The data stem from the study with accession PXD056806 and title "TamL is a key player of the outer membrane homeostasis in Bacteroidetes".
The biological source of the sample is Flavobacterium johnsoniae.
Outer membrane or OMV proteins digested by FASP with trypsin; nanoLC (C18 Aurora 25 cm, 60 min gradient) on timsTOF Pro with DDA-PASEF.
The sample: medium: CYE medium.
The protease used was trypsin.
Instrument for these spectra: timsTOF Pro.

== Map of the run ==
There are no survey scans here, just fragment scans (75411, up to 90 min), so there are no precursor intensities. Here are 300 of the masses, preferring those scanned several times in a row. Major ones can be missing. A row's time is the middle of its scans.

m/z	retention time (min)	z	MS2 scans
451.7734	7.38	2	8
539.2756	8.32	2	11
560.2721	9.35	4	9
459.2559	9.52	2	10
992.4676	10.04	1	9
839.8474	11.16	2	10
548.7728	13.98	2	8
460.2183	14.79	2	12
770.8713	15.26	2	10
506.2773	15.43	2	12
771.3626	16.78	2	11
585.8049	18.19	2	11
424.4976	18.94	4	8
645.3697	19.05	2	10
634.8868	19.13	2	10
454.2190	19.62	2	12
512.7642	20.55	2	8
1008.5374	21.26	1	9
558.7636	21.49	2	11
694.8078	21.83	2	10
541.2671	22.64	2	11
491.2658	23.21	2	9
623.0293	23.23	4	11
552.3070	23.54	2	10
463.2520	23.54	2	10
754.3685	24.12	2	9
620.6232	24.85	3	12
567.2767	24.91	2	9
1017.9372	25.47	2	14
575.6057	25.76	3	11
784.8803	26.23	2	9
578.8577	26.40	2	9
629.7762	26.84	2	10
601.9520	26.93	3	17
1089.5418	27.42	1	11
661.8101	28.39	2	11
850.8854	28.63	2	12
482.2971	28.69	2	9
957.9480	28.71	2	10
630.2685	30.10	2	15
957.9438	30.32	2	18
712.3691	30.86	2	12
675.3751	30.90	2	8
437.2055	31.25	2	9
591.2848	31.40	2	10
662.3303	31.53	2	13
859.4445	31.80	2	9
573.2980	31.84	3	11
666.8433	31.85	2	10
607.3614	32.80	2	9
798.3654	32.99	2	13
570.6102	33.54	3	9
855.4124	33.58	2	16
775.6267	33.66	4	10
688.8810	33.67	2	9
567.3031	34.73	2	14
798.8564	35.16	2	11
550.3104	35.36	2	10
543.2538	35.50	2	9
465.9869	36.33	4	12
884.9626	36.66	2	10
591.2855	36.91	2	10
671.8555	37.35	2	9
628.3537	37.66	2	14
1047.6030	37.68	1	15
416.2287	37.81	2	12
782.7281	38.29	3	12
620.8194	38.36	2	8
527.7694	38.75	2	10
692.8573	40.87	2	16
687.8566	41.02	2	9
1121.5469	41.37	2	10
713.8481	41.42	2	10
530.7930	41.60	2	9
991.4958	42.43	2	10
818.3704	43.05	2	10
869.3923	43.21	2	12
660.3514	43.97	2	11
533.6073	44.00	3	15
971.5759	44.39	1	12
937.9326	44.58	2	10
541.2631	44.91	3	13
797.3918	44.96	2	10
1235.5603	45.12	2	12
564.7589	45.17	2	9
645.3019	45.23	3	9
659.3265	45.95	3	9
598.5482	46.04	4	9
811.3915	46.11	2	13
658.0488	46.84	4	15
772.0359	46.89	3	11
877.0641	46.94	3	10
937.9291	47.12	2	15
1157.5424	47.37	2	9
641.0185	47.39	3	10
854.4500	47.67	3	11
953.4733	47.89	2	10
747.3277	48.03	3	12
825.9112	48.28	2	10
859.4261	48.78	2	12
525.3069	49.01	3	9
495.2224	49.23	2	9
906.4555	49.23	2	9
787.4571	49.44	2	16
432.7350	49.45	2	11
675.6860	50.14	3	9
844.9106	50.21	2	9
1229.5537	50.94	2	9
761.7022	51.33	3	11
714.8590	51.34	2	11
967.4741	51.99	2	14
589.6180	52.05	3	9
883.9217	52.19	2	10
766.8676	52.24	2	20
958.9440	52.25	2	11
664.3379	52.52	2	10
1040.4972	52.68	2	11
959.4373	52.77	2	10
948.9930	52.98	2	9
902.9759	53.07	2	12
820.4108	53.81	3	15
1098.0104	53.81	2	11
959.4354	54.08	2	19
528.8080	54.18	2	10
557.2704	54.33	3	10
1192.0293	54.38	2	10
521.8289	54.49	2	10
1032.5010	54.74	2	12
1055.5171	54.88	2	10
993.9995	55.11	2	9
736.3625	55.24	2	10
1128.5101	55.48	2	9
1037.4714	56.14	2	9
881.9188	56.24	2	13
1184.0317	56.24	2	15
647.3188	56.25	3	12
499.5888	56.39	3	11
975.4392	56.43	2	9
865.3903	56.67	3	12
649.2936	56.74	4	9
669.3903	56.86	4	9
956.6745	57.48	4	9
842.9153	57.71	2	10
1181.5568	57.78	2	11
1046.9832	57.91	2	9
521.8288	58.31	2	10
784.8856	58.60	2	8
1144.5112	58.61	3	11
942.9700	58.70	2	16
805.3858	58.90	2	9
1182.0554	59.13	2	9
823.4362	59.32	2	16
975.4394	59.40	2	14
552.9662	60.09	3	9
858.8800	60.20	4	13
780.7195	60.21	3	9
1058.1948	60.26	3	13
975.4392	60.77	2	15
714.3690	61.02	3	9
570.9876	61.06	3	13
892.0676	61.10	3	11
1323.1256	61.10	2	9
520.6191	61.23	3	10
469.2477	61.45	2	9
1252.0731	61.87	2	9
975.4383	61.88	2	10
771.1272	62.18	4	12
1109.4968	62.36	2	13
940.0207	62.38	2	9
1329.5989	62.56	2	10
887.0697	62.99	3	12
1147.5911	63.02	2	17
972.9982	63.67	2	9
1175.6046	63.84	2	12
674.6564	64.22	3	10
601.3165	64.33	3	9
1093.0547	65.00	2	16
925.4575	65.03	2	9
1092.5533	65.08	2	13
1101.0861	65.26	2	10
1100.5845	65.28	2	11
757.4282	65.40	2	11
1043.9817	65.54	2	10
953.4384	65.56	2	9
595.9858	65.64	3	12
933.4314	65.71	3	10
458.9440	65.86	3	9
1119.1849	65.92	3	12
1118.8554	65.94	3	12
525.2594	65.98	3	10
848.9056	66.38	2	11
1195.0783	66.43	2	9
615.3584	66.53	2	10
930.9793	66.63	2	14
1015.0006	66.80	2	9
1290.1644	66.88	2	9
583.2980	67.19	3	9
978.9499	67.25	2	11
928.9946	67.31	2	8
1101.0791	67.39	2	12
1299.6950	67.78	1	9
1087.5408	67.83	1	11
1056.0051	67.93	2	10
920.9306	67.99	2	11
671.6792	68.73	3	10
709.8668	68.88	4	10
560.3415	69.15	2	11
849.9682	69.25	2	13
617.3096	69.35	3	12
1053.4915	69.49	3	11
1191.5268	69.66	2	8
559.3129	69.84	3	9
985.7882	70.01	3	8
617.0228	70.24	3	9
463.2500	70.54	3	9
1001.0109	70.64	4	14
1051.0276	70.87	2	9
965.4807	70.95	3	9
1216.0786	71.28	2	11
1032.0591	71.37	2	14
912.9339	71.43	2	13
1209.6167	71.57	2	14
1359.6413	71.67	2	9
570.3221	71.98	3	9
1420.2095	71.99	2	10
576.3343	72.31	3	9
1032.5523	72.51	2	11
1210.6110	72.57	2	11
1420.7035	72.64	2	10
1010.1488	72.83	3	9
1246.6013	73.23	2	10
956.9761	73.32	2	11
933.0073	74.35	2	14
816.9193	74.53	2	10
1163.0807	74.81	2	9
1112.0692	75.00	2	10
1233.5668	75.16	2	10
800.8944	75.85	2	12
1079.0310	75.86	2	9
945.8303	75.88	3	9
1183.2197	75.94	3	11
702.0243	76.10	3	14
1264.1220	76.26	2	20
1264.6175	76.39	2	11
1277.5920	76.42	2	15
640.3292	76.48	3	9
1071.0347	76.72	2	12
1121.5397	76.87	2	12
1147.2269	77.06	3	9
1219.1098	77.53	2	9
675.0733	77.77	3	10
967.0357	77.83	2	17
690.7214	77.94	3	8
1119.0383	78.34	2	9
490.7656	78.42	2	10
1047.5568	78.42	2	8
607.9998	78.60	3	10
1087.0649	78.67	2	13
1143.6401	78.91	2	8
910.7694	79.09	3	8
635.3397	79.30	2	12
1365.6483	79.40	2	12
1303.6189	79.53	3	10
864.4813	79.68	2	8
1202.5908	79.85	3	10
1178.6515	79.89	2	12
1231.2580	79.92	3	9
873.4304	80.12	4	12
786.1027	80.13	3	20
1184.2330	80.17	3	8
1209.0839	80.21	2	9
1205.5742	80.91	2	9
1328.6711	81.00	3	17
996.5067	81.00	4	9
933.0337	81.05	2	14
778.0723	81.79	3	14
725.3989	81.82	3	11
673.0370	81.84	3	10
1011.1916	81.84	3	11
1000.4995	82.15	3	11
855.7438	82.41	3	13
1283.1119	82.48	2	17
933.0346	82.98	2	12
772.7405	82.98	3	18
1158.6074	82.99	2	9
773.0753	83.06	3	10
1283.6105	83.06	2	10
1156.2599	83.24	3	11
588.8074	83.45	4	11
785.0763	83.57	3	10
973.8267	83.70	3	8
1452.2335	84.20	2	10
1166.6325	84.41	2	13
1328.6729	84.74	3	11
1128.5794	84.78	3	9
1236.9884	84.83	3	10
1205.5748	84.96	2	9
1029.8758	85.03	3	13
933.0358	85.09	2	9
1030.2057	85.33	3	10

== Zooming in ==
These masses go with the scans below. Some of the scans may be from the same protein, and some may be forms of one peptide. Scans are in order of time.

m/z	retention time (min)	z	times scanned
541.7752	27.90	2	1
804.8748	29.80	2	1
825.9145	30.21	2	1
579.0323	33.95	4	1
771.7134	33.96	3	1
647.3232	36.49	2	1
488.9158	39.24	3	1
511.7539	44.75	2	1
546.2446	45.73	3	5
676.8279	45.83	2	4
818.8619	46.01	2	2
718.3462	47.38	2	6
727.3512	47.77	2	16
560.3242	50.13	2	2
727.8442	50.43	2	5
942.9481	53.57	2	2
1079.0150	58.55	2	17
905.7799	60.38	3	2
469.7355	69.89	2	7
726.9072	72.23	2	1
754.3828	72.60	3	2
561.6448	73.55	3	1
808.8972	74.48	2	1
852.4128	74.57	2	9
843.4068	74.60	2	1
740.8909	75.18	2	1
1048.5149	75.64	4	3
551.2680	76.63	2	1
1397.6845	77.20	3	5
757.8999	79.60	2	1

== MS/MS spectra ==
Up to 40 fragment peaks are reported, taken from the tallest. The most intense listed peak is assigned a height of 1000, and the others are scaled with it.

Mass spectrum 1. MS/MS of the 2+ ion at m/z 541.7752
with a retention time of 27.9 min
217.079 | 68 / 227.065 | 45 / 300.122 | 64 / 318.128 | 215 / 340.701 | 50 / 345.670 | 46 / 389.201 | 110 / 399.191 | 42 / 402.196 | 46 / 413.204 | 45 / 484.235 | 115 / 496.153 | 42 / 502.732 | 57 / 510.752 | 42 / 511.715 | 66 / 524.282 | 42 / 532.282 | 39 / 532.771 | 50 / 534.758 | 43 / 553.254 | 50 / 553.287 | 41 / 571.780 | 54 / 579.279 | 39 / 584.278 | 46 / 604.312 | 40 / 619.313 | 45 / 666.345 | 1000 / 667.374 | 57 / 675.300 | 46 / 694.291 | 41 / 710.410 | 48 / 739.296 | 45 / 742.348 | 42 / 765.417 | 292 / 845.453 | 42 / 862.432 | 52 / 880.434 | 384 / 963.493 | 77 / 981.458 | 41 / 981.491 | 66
Ion assignments:
internal TD 217.08
b3-H2O 300.12
b3 318.13
b4-H2O 399.19
internal TDVP 413.20
p-H2O^2 532.77
y6 666.35
y7 765.42
y8-H2O 862.43
y8 880.43
y9-H2O 963.49
y9 981.49
Top candidate: TTDVPTSFSK (favoured)
Source protein: Porin (Fjoh_1779, A5FJ03), if the peptide is right

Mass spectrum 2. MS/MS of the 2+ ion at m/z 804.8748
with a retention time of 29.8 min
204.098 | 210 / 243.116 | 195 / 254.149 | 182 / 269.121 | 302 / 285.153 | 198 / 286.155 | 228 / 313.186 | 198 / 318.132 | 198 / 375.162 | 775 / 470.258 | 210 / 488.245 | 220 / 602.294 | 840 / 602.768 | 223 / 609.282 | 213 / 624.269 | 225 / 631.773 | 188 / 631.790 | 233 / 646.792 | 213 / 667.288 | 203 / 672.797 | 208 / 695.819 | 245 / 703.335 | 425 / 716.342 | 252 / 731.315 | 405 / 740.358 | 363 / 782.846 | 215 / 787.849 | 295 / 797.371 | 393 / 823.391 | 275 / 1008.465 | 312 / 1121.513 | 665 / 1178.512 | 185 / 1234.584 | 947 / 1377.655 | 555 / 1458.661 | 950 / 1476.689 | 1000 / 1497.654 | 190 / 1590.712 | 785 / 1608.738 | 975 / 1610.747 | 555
Ion assignments:
y2 204.10
b3-H2O 254.15
y4 375.16
y5 488.25
y6 602.29
b11-NH3^2 609.28
b13^2 703.34
b10 1121.51
b11 1234.58
b14-H2O 1458.66
b14 1476.69
p 1608.74
Top candidate: LTGSYYHNANLGNAN (favoured)
Source protein: Porin (Fjoh_1779, A5FJ03), if the peptide is right

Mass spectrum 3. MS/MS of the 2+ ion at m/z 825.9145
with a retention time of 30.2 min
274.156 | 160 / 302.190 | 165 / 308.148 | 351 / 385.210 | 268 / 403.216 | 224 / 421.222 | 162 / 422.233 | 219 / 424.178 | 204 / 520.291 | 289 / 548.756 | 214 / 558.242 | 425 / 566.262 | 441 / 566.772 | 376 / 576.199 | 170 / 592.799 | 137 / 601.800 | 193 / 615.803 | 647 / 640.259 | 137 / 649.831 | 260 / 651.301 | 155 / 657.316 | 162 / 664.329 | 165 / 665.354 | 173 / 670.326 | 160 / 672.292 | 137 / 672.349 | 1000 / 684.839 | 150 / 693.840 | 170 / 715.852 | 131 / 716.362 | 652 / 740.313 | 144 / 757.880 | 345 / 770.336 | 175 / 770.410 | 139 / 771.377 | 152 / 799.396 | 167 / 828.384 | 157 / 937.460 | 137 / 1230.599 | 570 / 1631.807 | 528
Ion assignments:
y3 308.15
y4-H2O 403.22
y4 421.22
y5 520.29
b11^2 566.26
b12^2 615.80
b13^2 672.35
b14^2 715.85
b15-NH3^2 757.88
b12 1230.60
Top candidate: NTITKTDADGNVISTT (uncertain)
Source protein: Porin (Fjoh_1779, A5FJ03), if the peptide is right

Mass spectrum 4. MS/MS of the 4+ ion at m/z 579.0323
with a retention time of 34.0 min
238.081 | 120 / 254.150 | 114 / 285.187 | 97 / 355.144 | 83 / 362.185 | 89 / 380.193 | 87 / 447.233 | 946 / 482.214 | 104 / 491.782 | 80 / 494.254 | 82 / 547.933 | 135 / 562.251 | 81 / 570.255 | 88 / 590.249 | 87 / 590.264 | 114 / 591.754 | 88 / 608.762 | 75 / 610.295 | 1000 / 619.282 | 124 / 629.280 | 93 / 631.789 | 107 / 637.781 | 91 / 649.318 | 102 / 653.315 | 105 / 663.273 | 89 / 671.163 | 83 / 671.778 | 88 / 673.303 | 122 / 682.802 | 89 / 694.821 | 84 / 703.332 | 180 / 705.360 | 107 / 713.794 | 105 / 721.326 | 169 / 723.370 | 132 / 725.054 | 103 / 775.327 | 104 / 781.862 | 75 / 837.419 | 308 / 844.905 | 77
Ion assignments:
b3-H2O 254.15
y4 447.23
y5 610.30
b12-NH3^2 637.78
b13-NH3^2 694.82
b13^2 703.33
y6-H2O 705.36
y6 723.37
y7 837.42
Top candidate: LTGSYYHNANLGNANIYSANR (probable)
Source protein: Porin (Fjoh_1779, A5FJ03)

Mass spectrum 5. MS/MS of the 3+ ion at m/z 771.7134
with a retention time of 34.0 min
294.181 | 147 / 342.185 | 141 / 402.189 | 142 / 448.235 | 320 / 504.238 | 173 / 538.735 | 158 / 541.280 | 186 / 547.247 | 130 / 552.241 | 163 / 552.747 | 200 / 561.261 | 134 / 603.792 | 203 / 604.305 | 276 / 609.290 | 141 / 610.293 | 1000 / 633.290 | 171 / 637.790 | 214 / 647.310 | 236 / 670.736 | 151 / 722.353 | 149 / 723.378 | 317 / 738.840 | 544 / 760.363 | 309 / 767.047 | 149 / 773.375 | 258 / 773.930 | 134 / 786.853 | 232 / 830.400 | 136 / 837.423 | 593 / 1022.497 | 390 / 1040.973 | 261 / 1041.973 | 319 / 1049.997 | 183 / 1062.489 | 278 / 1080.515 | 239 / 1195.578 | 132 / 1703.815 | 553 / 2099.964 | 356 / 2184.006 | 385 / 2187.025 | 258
The same neutral mass as scan 4, in a different charge state and at about the same time. Recurring here: that scan's y5, y6 and y7.
Ion assignments:
b9^2 504.24
b10-H2O^2 552.24
b10-NH3^2 552.75
b10^2 561.26
b11-NH3^2 609.29
y5 610.29
b12-NH3^2 637.79
y6 723.38
b14^2 738.84
b15-H2O^2 786.85
y7 837.42
y9 1022.50
y19-H2O^2 1040.97
y19^2 1050.00
y10-NH3 1062.49
b16 1703.82
Top candidate: LTGSYYHNANLGNANIYSANR (probable)
Source protein: Porin (Fjoh_1779, A5FJ03)

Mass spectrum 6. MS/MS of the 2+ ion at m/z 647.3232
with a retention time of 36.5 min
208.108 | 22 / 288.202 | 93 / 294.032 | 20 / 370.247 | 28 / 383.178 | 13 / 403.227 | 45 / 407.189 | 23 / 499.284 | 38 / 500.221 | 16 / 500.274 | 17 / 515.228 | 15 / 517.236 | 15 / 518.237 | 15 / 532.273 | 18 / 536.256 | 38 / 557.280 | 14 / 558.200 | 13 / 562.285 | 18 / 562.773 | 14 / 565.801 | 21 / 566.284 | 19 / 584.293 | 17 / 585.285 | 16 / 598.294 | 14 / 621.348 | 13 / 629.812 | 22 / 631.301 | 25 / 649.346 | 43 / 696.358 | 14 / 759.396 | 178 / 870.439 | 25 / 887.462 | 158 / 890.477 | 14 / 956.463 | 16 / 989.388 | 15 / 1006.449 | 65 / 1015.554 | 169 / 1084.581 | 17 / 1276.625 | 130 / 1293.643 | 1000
Ion assignments:
y2 288.20
internal KQL 370.25
y3 403.23
b3 407.19
y8-H2O^2 499.28
b4-H2O 517.24
y4 532.27
y9-NH3^2 557.28
y9^2 565.80
b5-NH3 631.30
y6 759.40
y7-NH3 870.44
y7 887.46
b8 1006.45
y8 1015.55
p 1293.64
Top candidate: YDKQLNEDLR (secure)
Source protein: Porin (Fjoh_1779, A5FJ03)

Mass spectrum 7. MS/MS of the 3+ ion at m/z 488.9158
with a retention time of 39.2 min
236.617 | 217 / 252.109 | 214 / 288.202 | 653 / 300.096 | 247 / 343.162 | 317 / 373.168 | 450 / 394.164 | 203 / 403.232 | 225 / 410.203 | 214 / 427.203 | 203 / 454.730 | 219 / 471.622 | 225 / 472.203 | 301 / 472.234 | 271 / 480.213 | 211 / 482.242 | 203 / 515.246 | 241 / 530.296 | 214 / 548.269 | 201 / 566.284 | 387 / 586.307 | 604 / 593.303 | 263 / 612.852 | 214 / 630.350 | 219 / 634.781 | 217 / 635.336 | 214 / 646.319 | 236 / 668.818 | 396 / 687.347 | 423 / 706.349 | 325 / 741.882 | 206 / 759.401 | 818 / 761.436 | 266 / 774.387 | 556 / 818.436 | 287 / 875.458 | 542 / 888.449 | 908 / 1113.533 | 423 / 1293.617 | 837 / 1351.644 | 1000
Compared with scan 6, this peptide measures about 171.09 Da heavier. Recurring here: that scan's y2, y3 and y6.
Ion assignments:
y2 288.20
y3 403.23
internal LNED 472.20
y4-NH3 515.25
y9^2 566.28
y5 646.32
b6 706.35
y6 759.40
y7 888.45
y9-H2O 1113.53
y11 1351.64
Top candidate: LGYDKQ(+0.98)LNEDLR (secure)
Source protein: Porin (Fjoh_1779, A5FJ03)

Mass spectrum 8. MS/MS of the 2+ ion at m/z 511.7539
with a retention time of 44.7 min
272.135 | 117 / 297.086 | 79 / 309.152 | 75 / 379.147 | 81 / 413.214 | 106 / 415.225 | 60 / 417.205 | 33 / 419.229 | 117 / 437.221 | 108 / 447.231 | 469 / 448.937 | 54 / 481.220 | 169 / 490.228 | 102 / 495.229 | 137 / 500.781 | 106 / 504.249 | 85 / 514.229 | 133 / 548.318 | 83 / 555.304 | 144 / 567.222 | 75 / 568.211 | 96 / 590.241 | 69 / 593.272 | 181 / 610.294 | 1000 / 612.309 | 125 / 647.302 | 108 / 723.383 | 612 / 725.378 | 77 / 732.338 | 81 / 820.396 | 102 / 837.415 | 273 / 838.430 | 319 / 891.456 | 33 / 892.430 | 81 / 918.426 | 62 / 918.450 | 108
Compared with scan 4, this peptide measures about 1290.61 Da lighter. Shared peaks include scan 4's y4, y5, y6 and y7.
Ion assignments:
a3 272.14
b4 413.21
y4 447.23
y5-NH3 593.27
y5 610.29
y6 723.38
y7-NH3 820.40
y7 837.42
Top candidate: NANIYSANR (secure)
Source protein: Porin (Fjoh_1779, A5FJ03)

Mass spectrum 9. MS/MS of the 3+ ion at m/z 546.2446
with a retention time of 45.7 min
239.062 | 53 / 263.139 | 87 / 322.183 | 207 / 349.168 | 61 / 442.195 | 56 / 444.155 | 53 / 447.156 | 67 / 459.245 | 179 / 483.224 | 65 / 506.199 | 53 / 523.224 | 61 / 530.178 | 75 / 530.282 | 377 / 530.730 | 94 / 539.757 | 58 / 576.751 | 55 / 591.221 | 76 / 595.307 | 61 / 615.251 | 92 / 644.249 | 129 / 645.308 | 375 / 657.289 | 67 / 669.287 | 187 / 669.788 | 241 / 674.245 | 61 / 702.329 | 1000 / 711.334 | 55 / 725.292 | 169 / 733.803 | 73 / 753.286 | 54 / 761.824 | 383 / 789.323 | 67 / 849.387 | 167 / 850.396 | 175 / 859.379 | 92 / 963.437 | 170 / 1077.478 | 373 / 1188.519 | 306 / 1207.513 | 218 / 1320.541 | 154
Ion assignments:
y2 322.18
y3 459.25
y4 530.28
y9-NH3^2 530.73
y5 645.31
y11^2 669.29
y11^2 iso1 669.79
y6 702.33
y13^2 761.82
y8 963.44
y9 1077.48
y10-H2O 1188.52
y11-NH3 1320.54
Top candidate: IGQMENNFGDAHFR as its M+1 isotope (uncertain) or IGQ(+0.98)MENNFGDAHFR (uncertain)
Source protein: Porin (Fjoh_1779, A5FJ03), if the peptide is right

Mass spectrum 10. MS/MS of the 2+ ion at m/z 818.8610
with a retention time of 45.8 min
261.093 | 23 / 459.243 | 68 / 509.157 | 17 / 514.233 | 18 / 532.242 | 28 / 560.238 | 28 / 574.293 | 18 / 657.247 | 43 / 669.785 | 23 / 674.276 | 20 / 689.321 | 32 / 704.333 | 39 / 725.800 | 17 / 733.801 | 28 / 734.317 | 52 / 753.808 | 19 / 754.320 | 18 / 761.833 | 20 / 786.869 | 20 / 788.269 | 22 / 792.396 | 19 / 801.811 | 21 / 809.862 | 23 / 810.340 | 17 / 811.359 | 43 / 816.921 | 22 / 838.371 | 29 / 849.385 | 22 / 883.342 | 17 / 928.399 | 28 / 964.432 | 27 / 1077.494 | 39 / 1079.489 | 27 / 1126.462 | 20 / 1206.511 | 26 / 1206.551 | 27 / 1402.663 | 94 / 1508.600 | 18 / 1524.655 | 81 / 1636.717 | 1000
Ion assignments:
y3 459.24
a5 532.24
b5 560.24
b6-NH3 657.25
b6 674.28
y12^2 733.80
y13-NH3^2 753.81
p-H2O^2 809.86
p-NH3^2 810.34
y7 849.39
y9 1077.49
y10 1206.51
Top candidate: IGQ(+0.98)MENNFGDAHFR (uncertain)
Source protein: Porin (Fjoh_1779, A5FJ03), if the peptide is right

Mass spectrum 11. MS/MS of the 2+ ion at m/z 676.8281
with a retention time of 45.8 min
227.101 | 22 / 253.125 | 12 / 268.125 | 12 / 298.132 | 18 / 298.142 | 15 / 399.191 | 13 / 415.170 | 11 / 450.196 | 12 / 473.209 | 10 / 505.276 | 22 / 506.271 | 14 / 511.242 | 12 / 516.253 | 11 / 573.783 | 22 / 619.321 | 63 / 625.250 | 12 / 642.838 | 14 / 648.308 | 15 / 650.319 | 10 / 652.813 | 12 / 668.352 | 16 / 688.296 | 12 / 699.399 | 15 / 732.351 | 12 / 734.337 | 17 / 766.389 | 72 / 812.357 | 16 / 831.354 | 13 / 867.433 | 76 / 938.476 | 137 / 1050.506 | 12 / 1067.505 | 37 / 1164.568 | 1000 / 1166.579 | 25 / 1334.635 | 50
Ion assignments:
internal PE 227.10
b3-H2O 268.13
internal PEA 298.14
y4 505.28
y10-H2O^2 573.78
y5 619.32
b7 734.34
y6 766.39
b8-NH3 831.35
y7 867.43
y8 938.48
y9 1067.51
y10 1164.57
Top candidate: STPEATFNPNFK (secure)
Source protein: Porin (Fjoh_1779, A5FJ03)

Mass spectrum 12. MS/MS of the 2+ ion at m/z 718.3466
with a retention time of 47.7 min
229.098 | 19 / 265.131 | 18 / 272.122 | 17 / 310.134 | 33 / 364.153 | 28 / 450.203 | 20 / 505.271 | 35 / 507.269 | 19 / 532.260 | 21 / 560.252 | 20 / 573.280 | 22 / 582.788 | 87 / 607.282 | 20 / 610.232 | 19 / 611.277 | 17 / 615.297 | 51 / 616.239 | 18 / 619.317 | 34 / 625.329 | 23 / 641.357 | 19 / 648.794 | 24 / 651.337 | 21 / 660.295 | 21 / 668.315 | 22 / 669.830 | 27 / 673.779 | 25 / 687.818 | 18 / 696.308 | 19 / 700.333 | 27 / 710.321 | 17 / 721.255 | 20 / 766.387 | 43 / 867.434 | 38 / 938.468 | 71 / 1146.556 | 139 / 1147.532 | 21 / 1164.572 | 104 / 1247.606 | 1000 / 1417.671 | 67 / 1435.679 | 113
Against scan 11, the neutral mass is about 83.04 Da heavier. Recurring here: that scan's y4, y5, y6, y7, y8 and y10.
Ion assignments:
b3 272.12
y4 505.27
y10^2 582.79
y11-H2O^2 615.30
y5 619.32
internal PEATFN 660.30
y6 766.39
y7 867.43
y8 938.47
y10-H2O 1146.56
y10-NH3 1147.53
y10 1164.57
y11 1247.61
p 1435.68
Top candidate: TST(-18.01)PEATFNPNFK (uncertain) or T(-18.01)STPEATFNPNFK (outside chance) or TS(-18.01)TPEATFNPNFK (outside chance)
Source protein: Porin (Fjoh_1779, A5FJ03)

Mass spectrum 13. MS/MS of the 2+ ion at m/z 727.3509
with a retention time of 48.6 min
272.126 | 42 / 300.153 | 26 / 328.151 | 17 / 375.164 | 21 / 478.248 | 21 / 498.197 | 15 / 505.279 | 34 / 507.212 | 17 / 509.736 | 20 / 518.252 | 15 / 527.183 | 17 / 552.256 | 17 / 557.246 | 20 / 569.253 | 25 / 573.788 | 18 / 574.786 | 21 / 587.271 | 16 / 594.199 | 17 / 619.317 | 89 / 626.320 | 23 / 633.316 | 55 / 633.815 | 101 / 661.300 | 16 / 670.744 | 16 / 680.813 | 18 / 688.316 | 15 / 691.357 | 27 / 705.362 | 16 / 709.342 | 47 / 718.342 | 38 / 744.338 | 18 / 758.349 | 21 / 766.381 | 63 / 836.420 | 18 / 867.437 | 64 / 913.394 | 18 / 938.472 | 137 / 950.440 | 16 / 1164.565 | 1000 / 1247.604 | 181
Against scan 11, the neutral mass is about 101.05 Da heavier. Shared peaks include that scan's y4, y5, y6, y7, y8 and y10.
Ion assignments:
b3-H2O 272.13
internal TPE 328.15
y4 505.28
b6-H2O 569.25
y10-H2O^2 573.79
b6 587.27
y5 619.32
y11^2 633.32
b7 688.32
p-H2O^2 718.34
y6 766.38
y7 867.44
y8 938.47
y10 1164.57
y11-H2O 1247.60
Top candidate: TSTPEATFNPNFK (secure)
Source protein: Porin (Fjoh_1779, A5FJ03)

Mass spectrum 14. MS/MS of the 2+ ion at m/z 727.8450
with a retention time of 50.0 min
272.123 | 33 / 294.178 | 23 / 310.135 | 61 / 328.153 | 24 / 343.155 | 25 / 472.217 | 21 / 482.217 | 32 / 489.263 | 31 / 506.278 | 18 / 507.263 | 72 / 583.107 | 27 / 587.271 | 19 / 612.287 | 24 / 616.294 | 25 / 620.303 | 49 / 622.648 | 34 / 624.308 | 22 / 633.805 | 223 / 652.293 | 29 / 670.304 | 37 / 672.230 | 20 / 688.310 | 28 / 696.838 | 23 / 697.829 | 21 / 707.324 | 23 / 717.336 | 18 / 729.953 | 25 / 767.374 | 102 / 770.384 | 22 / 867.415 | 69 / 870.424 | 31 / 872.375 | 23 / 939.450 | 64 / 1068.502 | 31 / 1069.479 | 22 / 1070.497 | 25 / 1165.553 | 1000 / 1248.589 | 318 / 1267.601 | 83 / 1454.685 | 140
Compared with scan 13, this peptide measures about 0.99 Da heavier. Recurring here: that scan's b6 and b7. Moved by the same mass, divided by the ion's charge: scan 13's y5 to 620.30, y6 to 767.37, y8 to 939.45, y10 to 1165.55, y11^2 to 633.81.
Ion assignments:
b3-H2O 272.12
y2 294.18
internal TPE 328.15
b6 587.27
y5 620.30
y11^2 633.81
b7-H2O 670.30
b7 688.31
y6 767.37
y8 939.45
y9 1068.50
y10 1165.55
y11-H2O 1248.59
p 1454.69
Top candidate: TSTPEATFNPN(+0.98)FK (uncertain) or TSTPEATFN(+0.98)PNFK (outside chance)
Source protein: Porin (Fjoh_1779, A5FJ03)

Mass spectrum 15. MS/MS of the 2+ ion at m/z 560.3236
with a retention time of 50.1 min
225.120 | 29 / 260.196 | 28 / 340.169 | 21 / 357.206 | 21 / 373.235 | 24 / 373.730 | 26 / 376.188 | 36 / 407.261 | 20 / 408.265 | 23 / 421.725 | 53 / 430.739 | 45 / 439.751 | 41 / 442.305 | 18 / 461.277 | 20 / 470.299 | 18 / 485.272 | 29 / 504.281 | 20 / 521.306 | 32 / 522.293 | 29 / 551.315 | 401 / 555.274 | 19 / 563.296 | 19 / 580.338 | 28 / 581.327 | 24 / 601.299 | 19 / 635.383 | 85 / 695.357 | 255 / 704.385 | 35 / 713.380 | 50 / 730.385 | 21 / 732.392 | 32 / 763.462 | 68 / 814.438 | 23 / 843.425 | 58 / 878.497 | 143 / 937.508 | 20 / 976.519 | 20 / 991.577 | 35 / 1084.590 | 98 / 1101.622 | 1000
Ion assignments:
b2-NH3 225.12
y2 260.20
y6-H2O^2 373.24
y6-NH3^2 373.73
internal LDF 376.19
y3 407.26
b7-H2O^2 421.73
y7-H2O^2 430.74
y7^2 439.75
internal IDKL 470.30
b4 485.27
y4-H2O 504.28
y4 522.29
p-H2O^2 551.32
b5-H2O 580.34
b5-NH3 581.33
y5 635.38
b6 713.38
y6 763.46
b7-NH3 843.43
y7 878.50
y8 991.58
Top candidate: QIDKLDFIK (secure)
Source protein: Porin (Fjoh_1779, A5FJ03)

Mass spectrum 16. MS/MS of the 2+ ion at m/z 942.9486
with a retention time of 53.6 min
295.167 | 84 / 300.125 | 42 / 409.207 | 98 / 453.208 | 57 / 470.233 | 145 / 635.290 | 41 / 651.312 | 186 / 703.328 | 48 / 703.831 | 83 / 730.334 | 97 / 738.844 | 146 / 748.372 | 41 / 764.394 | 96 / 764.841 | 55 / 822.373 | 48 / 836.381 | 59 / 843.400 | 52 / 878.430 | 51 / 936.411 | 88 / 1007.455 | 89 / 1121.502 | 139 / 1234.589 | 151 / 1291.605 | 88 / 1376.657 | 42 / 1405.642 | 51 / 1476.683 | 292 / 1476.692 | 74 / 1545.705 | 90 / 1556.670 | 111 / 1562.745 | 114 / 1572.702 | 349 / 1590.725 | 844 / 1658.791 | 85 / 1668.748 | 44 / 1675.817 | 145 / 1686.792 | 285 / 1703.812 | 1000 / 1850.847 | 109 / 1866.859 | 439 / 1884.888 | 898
Ion assignments:
y2 295.17
y3 409.21
y6 651.31
b13^2 703.33
b14-NH3^2 730.33
b14^2 738.84
y7 764.39
b7 822.37
b16-H2O^2 843.40
y8 878.43
b8 936.41
b9 1007.46
b10 1121.50
b11 1234.59
b12 1291.61
b13 1405.64
b14 1476.68
b15-H2O 1572.70
b15 1590.73
a16 1675.82
b16-NH3 1686.79
b16 1703.81
p 1884.89
Top candidate: LTGSYYHNANLGNANIY (secure)
Source protein: Porin (Fjoh_1779, A5FJ03)

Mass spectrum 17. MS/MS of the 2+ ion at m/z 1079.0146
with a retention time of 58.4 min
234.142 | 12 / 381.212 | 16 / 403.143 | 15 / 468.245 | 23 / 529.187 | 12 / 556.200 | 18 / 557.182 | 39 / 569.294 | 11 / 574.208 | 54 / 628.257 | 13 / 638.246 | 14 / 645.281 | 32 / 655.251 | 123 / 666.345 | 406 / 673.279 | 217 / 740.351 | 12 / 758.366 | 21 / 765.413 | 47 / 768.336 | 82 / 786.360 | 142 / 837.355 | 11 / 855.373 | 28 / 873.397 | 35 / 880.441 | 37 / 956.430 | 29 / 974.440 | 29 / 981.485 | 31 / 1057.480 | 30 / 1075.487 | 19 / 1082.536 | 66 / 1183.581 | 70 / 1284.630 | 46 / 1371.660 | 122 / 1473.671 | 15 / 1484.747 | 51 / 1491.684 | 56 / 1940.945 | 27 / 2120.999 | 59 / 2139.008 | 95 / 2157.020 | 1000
Ion assignments:
y2 234.14
y3 381.21
b4 403.14
y4 468.25
b6-H2O 556.20
b6-NH3 557.18
y5 569.29
b6 574.21
a7 645.28
y6 666.35
b7 673.28
a8 758.37
y7 765.41
b8 786.36
b9 873.40
y8 880.44
b10-H2O 956.43
b10 974.44
y9 981.49
b11-H2O 1057.48
b11 1075.49
y10 1082.54
y11 1183.58
y12 1284.63
y13 1371.66
b15-H2O 1473.67
y14 1484.75
b15 1491.68
y19 1940.95
p 2157.02
Top candidate: TDADGNVISTTTTDVPTSFSK (secure)
Source protein: Porin (Fjoh_1779, A5FJ03)

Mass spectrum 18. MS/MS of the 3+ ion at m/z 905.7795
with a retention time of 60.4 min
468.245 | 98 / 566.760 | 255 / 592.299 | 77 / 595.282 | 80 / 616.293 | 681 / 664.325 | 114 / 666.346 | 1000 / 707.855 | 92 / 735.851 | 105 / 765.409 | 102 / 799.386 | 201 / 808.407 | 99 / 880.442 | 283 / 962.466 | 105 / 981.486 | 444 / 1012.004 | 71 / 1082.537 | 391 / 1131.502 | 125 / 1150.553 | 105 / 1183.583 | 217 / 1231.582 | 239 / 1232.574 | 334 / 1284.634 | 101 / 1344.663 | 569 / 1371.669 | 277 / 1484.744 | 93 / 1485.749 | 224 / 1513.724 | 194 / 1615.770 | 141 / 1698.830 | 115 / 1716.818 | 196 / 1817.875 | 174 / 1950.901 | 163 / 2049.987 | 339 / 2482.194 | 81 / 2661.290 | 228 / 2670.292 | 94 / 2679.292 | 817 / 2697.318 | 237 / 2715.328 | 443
Against scan 17, this peptide measures about 558.30 Da heavier. The peaks in common include scan 17's y7, y8, y9, y10, y11, y12, y13 and y14. Moved by the same mass: that scan's b7 to 1231.58 (b12 here), b8 to 1344.66 (b13 here), b15 to 2049.99 (b20 here).
Ion assignments:
y4 468.25
b11^2 566.76
y11^2 592.30
b12^2 616.29
b13-NH3^2 664.33
y6 666.35
y7 765.41
y8 880.44
y19-NH3^2 962.47
y9 981.49
y10 1082.54
y11 1183.58
b12 1231.58
y12 1284.63
b13 1344.66
y13 1371.67
y14 1484.74
b16-H2O 1615.77
b17-H2O 1716.82
b18-H2O 1817.88
b19 1950.90
b20 2049.99
b24 2482.19
p 2715.33
Top candidate: N(+0.98)TITKTDADGNVISTTTTDVPTSFSK (favoured) or NTITKTDADGN(+0.98)VISTTTTDVPTSFSK (outside chance)
Source protein: Porin (Fjoh_1779, A5FJ03)

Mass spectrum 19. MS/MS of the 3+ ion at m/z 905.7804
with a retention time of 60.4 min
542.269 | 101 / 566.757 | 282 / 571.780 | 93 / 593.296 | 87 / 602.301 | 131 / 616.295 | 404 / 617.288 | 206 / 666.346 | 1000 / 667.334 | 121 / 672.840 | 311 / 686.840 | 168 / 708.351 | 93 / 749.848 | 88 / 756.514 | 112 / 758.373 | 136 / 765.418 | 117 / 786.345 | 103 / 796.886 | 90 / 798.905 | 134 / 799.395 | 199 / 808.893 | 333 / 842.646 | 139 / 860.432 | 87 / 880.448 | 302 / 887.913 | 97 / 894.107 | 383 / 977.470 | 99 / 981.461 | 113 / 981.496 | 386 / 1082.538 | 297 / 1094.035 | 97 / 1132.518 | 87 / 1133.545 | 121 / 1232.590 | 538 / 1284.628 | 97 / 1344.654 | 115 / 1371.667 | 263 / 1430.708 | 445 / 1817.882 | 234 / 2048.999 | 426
Ion assignments:
b11^2 566.76
b12^2 616.30
y6 666.35
b13^2 672.84
b15-NH3^2 758.37
y7 765.42
b16-NH3^2 808.89
y8 880.45
y9 981.50
y10 1082.54
b11 1132.52
b24-H2O^2 1232.59
y12 1284.63
b13 1344.65
y13 1371.67
b18-H2O 1817.88
Top candidate: N(+0.98)TITKTDADGNVISTTTTDVPTSFSK (uncertain) or NTITKTDADGN(+0.98)VISTTTTDVPTSFSK (outside chance)
Source protein: Porin (Fjoh_1779, A5FJ03), if the peptide is right

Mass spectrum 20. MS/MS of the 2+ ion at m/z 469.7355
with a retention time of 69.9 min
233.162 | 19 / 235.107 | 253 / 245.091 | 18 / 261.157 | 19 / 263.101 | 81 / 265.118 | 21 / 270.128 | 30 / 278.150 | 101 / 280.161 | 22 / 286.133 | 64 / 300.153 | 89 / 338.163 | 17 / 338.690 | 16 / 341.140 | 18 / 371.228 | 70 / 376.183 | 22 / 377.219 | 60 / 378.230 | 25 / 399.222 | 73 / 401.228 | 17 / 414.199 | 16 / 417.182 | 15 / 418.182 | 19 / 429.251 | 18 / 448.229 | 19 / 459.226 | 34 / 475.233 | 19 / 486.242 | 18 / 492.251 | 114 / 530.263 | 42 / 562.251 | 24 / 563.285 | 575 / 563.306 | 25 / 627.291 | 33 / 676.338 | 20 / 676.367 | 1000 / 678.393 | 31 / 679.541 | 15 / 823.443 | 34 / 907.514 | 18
Ion assignments:
a2 235.11
b2-H2O 245.09
internal FL 261.16
b2 263.10
y2 278.15
internal LAD 300.15
y6^2 338.69
b3 376.18
y3 377.22
internal LADV 399.22
internal ADVM 417.18
y4 492.25
b5 562.25
y5 563.29
y6 676.37
y7 823.44
Top candidate: DFLADVMK (secure)
Source protein: Porin (Fjoh_1779, A5FJ03)

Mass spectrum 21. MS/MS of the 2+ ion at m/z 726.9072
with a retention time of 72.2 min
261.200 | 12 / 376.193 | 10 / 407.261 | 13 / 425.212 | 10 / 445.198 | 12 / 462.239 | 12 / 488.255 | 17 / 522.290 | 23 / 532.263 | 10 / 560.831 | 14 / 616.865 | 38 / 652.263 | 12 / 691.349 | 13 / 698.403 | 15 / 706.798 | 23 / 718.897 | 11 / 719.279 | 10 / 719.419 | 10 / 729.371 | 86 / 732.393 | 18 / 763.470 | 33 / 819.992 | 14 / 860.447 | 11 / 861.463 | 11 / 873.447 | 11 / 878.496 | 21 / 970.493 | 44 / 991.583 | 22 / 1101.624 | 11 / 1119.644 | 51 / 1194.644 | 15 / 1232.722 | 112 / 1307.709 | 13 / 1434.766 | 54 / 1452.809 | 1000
Against scan 15, this peptide measures about 333.17 Da heavier. The peaks in common include that scan's y3, y4, y6, y7 and y8.
Ion assignments:
y3 407.26
b4 462.24
y4 522.29
y10^2 616.87
y11^2 698.40
y6 763.47
y7-NH3 861.46
y7 878.50
y8 991.58
y9-H2O 1101.62
y9 1119.64
y10 1232.72
p 1452.81
Top candidate: GYLQIDKLDFIK (secure)
Source protein: Porin (Fjoh_1779, A5FJ03)

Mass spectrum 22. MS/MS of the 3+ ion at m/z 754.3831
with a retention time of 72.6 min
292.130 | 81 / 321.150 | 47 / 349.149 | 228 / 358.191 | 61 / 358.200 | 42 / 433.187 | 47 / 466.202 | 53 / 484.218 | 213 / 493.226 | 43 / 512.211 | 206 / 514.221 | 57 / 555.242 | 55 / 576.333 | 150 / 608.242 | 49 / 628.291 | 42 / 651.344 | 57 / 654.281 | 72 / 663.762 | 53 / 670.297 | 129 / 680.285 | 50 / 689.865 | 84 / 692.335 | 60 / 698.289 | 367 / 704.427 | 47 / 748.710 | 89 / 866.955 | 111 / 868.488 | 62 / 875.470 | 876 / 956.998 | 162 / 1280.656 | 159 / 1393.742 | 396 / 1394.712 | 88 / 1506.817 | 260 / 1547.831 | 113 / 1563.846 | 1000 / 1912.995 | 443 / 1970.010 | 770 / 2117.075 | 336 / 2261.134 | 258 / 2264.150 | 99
Ion assignments:
b3 292.13
b4 349.15
a5 484.22
b5 512.21
y5 576.33
a6 670.30
b6-H2O 680.29
b6 698.29
y6 704.43
p-NH3^3 748.71
y15-NH3^2 866.96
y15^2 875.47
y16^2 957.00
y11 1280.66
y12 1393.74
y13 1506.82
y14 1563.85
y16 1913.00
y17 1970.01
y18 2117.08
p 2261.13
Top candidate: SGFGYWGILNNNAYKNTITK (secure)
Source protein: Porin (Fjoh_1779, A5FJ03)

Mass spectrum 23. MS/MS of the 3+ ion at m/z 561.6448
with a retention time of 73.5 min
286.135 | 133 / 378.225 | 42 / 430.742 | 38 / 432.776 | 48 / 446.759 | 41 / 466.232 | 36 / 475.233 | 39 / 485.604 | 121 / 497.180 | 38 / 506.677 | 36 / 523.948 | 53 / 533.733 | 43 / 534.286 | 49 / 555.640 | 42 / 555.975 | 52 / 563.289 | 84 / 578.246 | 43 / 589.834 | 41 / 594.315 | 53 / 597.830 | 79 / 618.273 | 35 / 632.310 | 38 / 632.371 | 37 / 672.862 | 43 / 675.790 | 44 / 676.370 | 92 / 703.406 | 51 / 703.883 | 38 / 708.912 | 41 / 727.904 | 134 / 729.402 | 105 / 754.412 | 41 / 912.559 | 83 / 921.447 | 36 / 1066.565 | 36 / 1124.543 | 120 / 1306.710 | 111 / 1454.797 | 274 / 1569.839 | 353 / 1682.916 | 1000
Against scan 20, this peptide measures about 744.46 Da heavier. Recurring here: that scan's y5 and y6. Moved by the same mass: that scan's b5 to 1306.71 (b11 here).
Ion assignments:
b7^2 430.74
y12^3 485.60
y13^3 523.95
p-H2O^3 555.64
p-NH3^3 555.98
y5 563.29
y10^2 597.83
y6 676.37
y12^2 727.90
y8-NH3 921.45
y9 1066.57
b11 1306.71
y12 1454.80
y13 1569.84
p 1682.92
Top candidate: LDFIKKDFLADVMK (secure)
Source protein: Porin (Fjoh_1779, A5FJ03)

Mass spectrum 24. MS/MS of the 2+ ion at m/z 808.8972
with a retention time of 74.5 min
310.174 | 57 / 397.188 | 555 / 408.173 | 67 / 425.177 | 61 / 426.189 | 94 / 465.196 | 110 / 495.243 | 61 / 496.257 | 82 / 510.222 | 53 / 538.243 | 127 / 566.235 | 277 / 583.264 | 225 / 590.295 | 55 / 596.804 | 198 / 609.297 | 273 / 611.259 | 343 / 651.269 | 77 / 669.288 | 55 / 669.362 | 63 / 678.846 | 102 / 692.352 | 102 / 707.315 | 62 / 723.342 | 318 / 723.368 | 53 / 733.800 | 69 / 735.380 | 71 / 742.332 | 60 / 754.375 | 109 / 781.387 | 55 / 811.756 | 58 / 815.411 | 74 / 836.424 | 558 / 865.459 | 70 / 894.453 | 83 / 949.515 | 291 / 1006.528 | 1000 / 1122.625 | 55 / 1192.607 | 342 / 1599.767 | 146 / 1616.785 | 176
Ion assignments:
y2 310.17
a4 397.19
b4 425.18
a5 583.26
y10^2 596.80
y5 609.30
b5 611.26
y6 723.34
y7 836.42
b8 894.45
y8 949.52
y9 1006.53
y10 1192.61
p 1616.79
Top candidate: GFGYWGILNNNAYK (secure)
Source protein: Porin (Fjoh_1779, A5FJ03)

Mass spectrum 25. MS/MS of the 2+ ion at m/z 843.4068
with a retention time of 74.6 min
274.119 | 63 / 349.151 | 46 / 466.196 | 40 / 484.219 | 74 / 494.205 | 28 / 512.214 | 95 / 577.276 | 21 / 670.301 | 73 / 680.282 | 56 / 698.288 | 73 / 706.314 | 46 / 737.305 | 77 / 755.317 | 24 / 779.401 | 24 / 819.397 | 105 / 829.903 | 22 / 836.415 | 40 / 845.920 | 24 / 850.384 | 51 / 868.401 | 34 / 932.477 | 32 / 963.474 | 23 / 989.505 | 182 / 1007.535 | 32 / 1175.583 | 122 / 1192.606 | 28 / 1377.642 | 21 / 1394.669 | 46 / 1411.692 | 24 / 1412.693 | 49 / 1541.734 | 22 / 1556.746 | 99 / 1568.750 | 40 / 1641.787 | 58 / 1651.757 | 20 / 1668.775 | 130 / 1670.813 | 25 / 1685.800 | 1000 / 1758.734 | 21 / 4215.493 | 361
Ion assignments: no assignments
Top candidate: none found

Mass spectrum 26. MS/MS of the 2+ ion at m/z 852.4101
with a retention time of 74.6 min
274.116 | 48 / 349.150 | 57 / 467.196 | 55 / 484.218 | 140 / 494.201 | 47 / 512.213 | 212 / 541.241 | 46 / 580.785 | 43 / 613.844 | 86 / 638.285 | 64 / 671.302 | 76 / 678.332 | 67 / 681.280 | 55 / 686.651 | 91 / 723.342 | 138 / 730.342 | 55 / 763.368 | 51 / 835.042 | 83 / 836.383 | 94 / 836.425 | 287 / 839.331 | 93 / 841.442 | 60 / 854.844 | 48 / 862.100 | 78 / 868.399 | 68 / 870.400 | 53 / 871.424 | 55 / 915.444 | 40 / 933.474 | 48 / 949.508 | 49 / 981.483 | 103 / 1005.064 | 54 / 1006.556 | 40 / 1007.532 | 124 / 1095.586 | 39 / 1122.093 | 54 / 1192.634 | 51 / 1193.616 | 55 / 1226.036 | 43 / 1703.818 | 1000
Against scan 24, this peptide measures about 87.03 Da heavier. The peaks in common include scan 24's y6, y7 and y8. Moved by the same mass: scan 24's b4 to 512.21 (b5 here), b8 to 981.48 (b9 here).
Ion assignments:
b3-H2O 274.12
b4 349.15
a5 484.22
b5-H2O 494.20
b5 512.21
y6 723.34
y7 836.43
b8 868.40
y8 949.51
b9 981.48
p 1703.82
Top candidate: SGFGYWGILNNNAYK (probable)
Source protein: Porin (Fjoh_1779, A5FJ03)

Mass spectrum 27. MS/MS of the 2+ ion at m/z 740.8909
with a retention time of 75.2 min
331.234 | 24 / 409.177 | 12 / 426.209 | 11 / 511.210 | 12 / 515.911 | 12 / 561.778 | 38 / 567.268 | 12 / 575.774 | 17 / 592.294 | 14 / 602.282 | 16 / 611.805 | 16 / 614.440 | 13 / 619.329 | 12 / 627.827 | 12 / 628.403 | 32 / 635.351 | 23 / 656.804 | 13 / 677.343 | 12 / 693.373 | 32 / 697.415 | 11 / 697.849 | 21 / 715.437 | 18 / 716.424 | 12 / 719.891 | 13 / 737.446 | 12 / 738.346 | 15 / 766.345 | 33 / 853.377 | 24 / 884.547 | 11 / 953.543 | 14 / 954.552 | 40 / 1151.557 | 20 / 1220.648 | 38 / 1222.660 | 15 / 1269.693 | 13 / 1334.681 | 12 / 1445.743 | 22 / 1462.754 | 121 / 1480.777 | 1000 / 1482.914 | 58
Ion assignments:
y3 331.23
b4-H2O 409.18
b5-NH3 511.21
b11-NH3^2 567.27
b11^2 575.77
y6 628.40
y12^2 635.35
y7-H2O 697.42
y7 715.44
b7 766.35
b8 853.38
y9 953.54
y12 1269.69
b13 1334.68
p 1480.78
Top candidate: PNTNTTHSPSILAK (probable)
Source protein: Porin (Fjoh_1779, A5FJ03)

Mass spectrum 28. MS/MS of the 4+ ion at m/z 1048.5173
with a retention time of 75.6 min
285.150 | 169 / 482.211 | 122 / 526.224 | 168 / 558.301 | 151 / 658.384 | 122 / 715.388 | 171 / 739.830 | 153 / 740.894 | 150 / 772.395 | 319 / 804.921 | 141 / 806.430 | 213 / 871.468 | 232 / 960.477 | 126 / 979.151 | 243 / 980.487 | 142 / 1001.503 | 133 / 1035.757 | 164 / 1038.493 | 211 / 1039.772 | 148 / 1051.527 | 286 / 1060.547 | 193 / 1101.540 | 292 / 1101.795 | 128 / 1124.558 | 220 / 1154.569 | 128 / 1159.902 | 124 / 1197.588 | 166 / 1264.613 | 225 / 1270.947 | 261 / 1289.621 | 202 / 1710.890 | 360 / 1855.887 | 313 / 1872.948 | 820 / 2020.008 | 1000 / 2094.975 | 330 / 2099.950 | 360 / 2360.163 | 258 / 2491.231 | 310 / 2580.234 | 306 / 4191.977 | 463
Ion assignments:
b7 715.39
y14^2 740.89
b8 772.40
y16^2 804.92
b9 871.47
y19-H2O^2 1001.50
y20-NH3^2 1051.53
y21^2 1124.56
y24^2 1289.62
y18-NH3 1855.89
y18 1872.95
y19 2020.01
y22-NH3 2360.16
y23 2491.23
Top candidate: NGLVSMLGVTNGNLNQSNEEVFYTAGPNTNTTHSPSILAK as its M+1 isotope (uncertain) or NGLVSMLGVTN(+0.98)GNLNQSNEEVFYTAGPNTNTTHSPSILAK (outside chance) or NGLVSMLGVTNGN(+0.98)LNQSNEEVFYTAGPNTNTTHSPSILAK (outside chance)
Source protein: Porin (Fjoh_1779, A5FJ03), if the peptide is right

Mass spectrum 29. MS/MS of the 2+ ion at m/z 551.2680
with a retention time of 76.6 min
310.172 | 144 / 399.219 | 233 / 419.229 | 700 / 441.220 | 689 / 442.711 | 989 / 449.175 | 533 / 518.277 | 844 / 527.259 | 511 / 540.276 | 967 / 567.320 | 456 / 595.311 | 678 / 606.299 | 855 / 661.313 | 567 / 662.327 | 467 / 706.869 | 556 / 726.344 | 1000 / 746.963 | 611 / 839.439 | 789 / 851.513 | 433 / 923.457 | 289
Compared with scan 20, the neutral mass is about 163.07 Da heavier. Moved by the same mass: scan 20's y2 to 441.22 (y3 here), y3 to 540.28 (y4 here), y5 to 726.34 (y6 here), y6 to 839.44 (y7 here).
Ion assignments:
y2 310.17
internal LADV 399.22
y3 441.22
y4 540.28
b6 661.31
y6 726.34
y7 839.44
Top candidate: DFLADVMKY (secure)
Source protein: Porin (Fjoh_1779, A5FJ03)

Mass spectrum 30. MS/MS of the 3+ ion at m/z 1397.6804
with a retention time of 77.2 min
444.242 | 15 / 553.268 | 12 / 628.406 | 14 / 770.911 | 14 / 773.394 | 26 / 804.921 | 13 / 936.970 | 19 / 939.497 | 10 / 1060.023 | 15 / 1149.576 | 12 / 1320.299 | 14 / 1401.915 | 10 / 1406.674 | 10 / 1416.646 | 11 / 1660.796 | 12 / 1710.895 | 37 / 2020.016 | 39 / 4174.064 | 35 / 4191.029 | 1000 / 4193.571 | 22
Ion assignments:
y6 628.41
y16^2 804.92
y18^2 936.97
y31^2 1660.80
y19 2020.02
p 4191.03
Top candidate: NGLVSMLGVTN(+0.98)GNLNQSNEEVFYTAGPNTNTTHSPSILAK (outside chance) or N(+0.98)GLVSMLGVTNGNLNQSNEEVFYTAGPNTNTTHSPSILAK (outside chance) or NGLVSMLGVTNGNLN(+0.98)QSNEEVFYTAGPNTNTTHSPSILAK (outside chance) or NGLVSMLGVTNGN(+0.98)LNQSNEEVFYTAGPNTNTTHSPSILAK (outside chance)
Source protein: Porin (Fjoh_1779, A5FJ03), if the peptide is right

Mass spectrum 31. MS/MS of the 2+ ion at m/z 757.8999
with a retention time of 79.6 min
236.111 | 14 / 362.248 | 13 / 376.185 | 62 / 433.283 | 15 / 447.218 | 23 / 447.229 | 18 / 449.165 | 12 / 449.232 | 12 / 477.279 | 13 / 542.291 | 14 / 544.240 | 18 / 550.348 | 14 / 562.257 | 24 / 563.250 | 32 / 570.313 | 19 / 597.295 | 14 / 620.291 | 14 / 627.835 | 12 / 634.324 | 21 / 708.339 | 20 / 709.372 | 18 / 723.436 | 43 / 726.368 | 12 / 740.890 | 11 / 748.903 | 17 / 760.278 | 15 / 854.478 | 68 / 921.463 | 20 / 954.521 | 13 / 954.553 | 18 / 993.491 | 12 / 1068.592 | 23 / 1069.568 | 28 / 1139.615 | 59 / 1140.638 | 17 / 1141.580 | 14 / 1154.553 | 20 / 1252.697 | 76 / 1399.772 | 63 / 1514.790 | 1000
Against scan 29, this peptide measures about 413.26 Da heavier. Shifted by that mass: scan 29's y2 to 723.44 (y6 here), y3 to 854.48 (y7 here), y6 to 1139.62 (y10 here), y7 to 1252.70 (y11 here).
Ion assignments:
b3 376.19
b4 447.23
y8^2 477.28
b5-H2O 544.24
b5 562.26
y10^2 570.31
y6 723.44
p-H2O^2 748.90
y7 854.48
y9 1068.59
y10 1139.62
b10 1154.55
y11 1252.70
y12 1399.77
p 1514.79
Top candidate: DFLADVMKYATIK (secure)
Source protein: Porin (Fjoh_1779, A5FJ03)

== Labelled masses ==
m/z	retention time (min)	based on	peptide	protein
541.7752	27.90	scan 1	TTDVPTSFSK (uncertain)	Porin (A5FJ03), if the peptide is right
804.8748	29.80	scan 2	LTGSYYHNANLGNAN (uncertain)	Porin (A5FJ03), if the peptide is right
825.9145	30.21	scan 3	NTITKTDADGNVISTT (only a guess)	Porin (A5FJ03), if the peptide is right
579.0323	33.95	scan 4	LTGSYYHNANLGNANIYSANR	Porin (A5FJ03)
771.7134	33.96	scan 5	LTGSYYHNANLGNANIYSANR	Porin (A5FJ03)
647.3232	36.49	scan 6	YDKQLNEDLR	Porin (A5FJ03)
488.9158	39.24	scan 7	LGYDKQ(+0.98)LNEDLR	Porin (A5FJ03)
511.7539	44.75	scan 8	NANIYSANR	Porin (A5FJ03)
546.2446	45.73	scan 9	IGQMENNFGDAHFR as its M+1 isotope (only a guess)	Porin (A5FJ03), if the peptide is right
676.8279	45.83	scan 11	STPEATFNPNFK	Porin (A5FJ03)
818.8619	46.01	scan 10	IGQ(+0.98)MENNFGDAHFR (uncertain)	Porin (A5FJ03), if the peptide is right
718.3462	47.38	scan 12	TST(-18.01)PEATFNPNFK (site uncertain)	Porin (A5FJ03)
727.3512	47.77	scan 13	TSTPEATFNPNFK	Porin (A5FJ03)
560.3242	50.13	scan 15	QIDKLDFIK	Porin (A5FJ03)
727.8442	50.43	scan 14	TSTPEATFNPN(+0.98)FK (site uncertain)	Porin (A5FJ03)
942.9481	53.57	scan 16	LTGSYYHNANLGNANIY	Porin (A5FJ03)
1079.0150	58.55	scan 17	TDADGNVISTTTTDVPTSFSK	Porin (A5FJ03)
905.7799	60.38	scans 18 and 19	N(+0.98)TITKTDADGNVISTTTTDVPTSFSK (site uncertain)	Porin (A5FJ03)
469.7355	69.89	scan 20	DFLADVMK	Porin (A5FJ03)
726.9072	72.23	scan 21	GYLQIDKLDFIK	Porin (A5FJ03)
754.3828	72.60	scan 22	SGFGYWGILNNNAYKNTITK	Porin (A5FJ03)
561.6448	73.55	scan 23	LDFIKKDFLADVMK	Porin (A5FJ03)
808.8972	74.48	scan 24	GFGYWGILNNNAYK	Porin (A5FJ03)
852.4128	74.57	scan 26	SGFGYWGILNNNAYK	Porin (A5FJ03)
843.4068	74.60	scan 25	unknown	-
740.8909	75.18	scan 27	PNTNTTHSPSILAK	Porin (A5FJ03)
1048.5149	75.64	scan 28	NGLVSMLGVTNGNLNQSNEEVFYTAGPNTNTTHSPSILAK as its M+1 isotope (uncertain)	Porin (A5FJ03), if the peptide is right
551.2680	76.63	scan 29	DFLADVMKY	Porin (A5FJ03)
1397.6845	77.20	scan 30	NGLVSMLGVTN(+0.98)GNLNQSNEEVFYTAGPNTNTTHSPSILAK (only a guess)	Porin (A5FJ03), if the peptide is right
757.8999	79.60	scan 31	DFLADVMKYATIK	Porin (A5FJ03)

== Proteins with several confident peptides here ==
- Scans 4, 5, 6, 7, 8, 11, 12, 13, 14, 15, 16, 17, 18, 20, 21, 22, 23, 24, 26, 27, 29 and 31: 19 peptides of Porin (Fjoh_1779, A5FJ03). These scans cover residues 142-167, 241-266 and 269-343 of its 483 residues. Scans 1, 2, 3, 9, 10, 19, 28 and 30 may belong here too.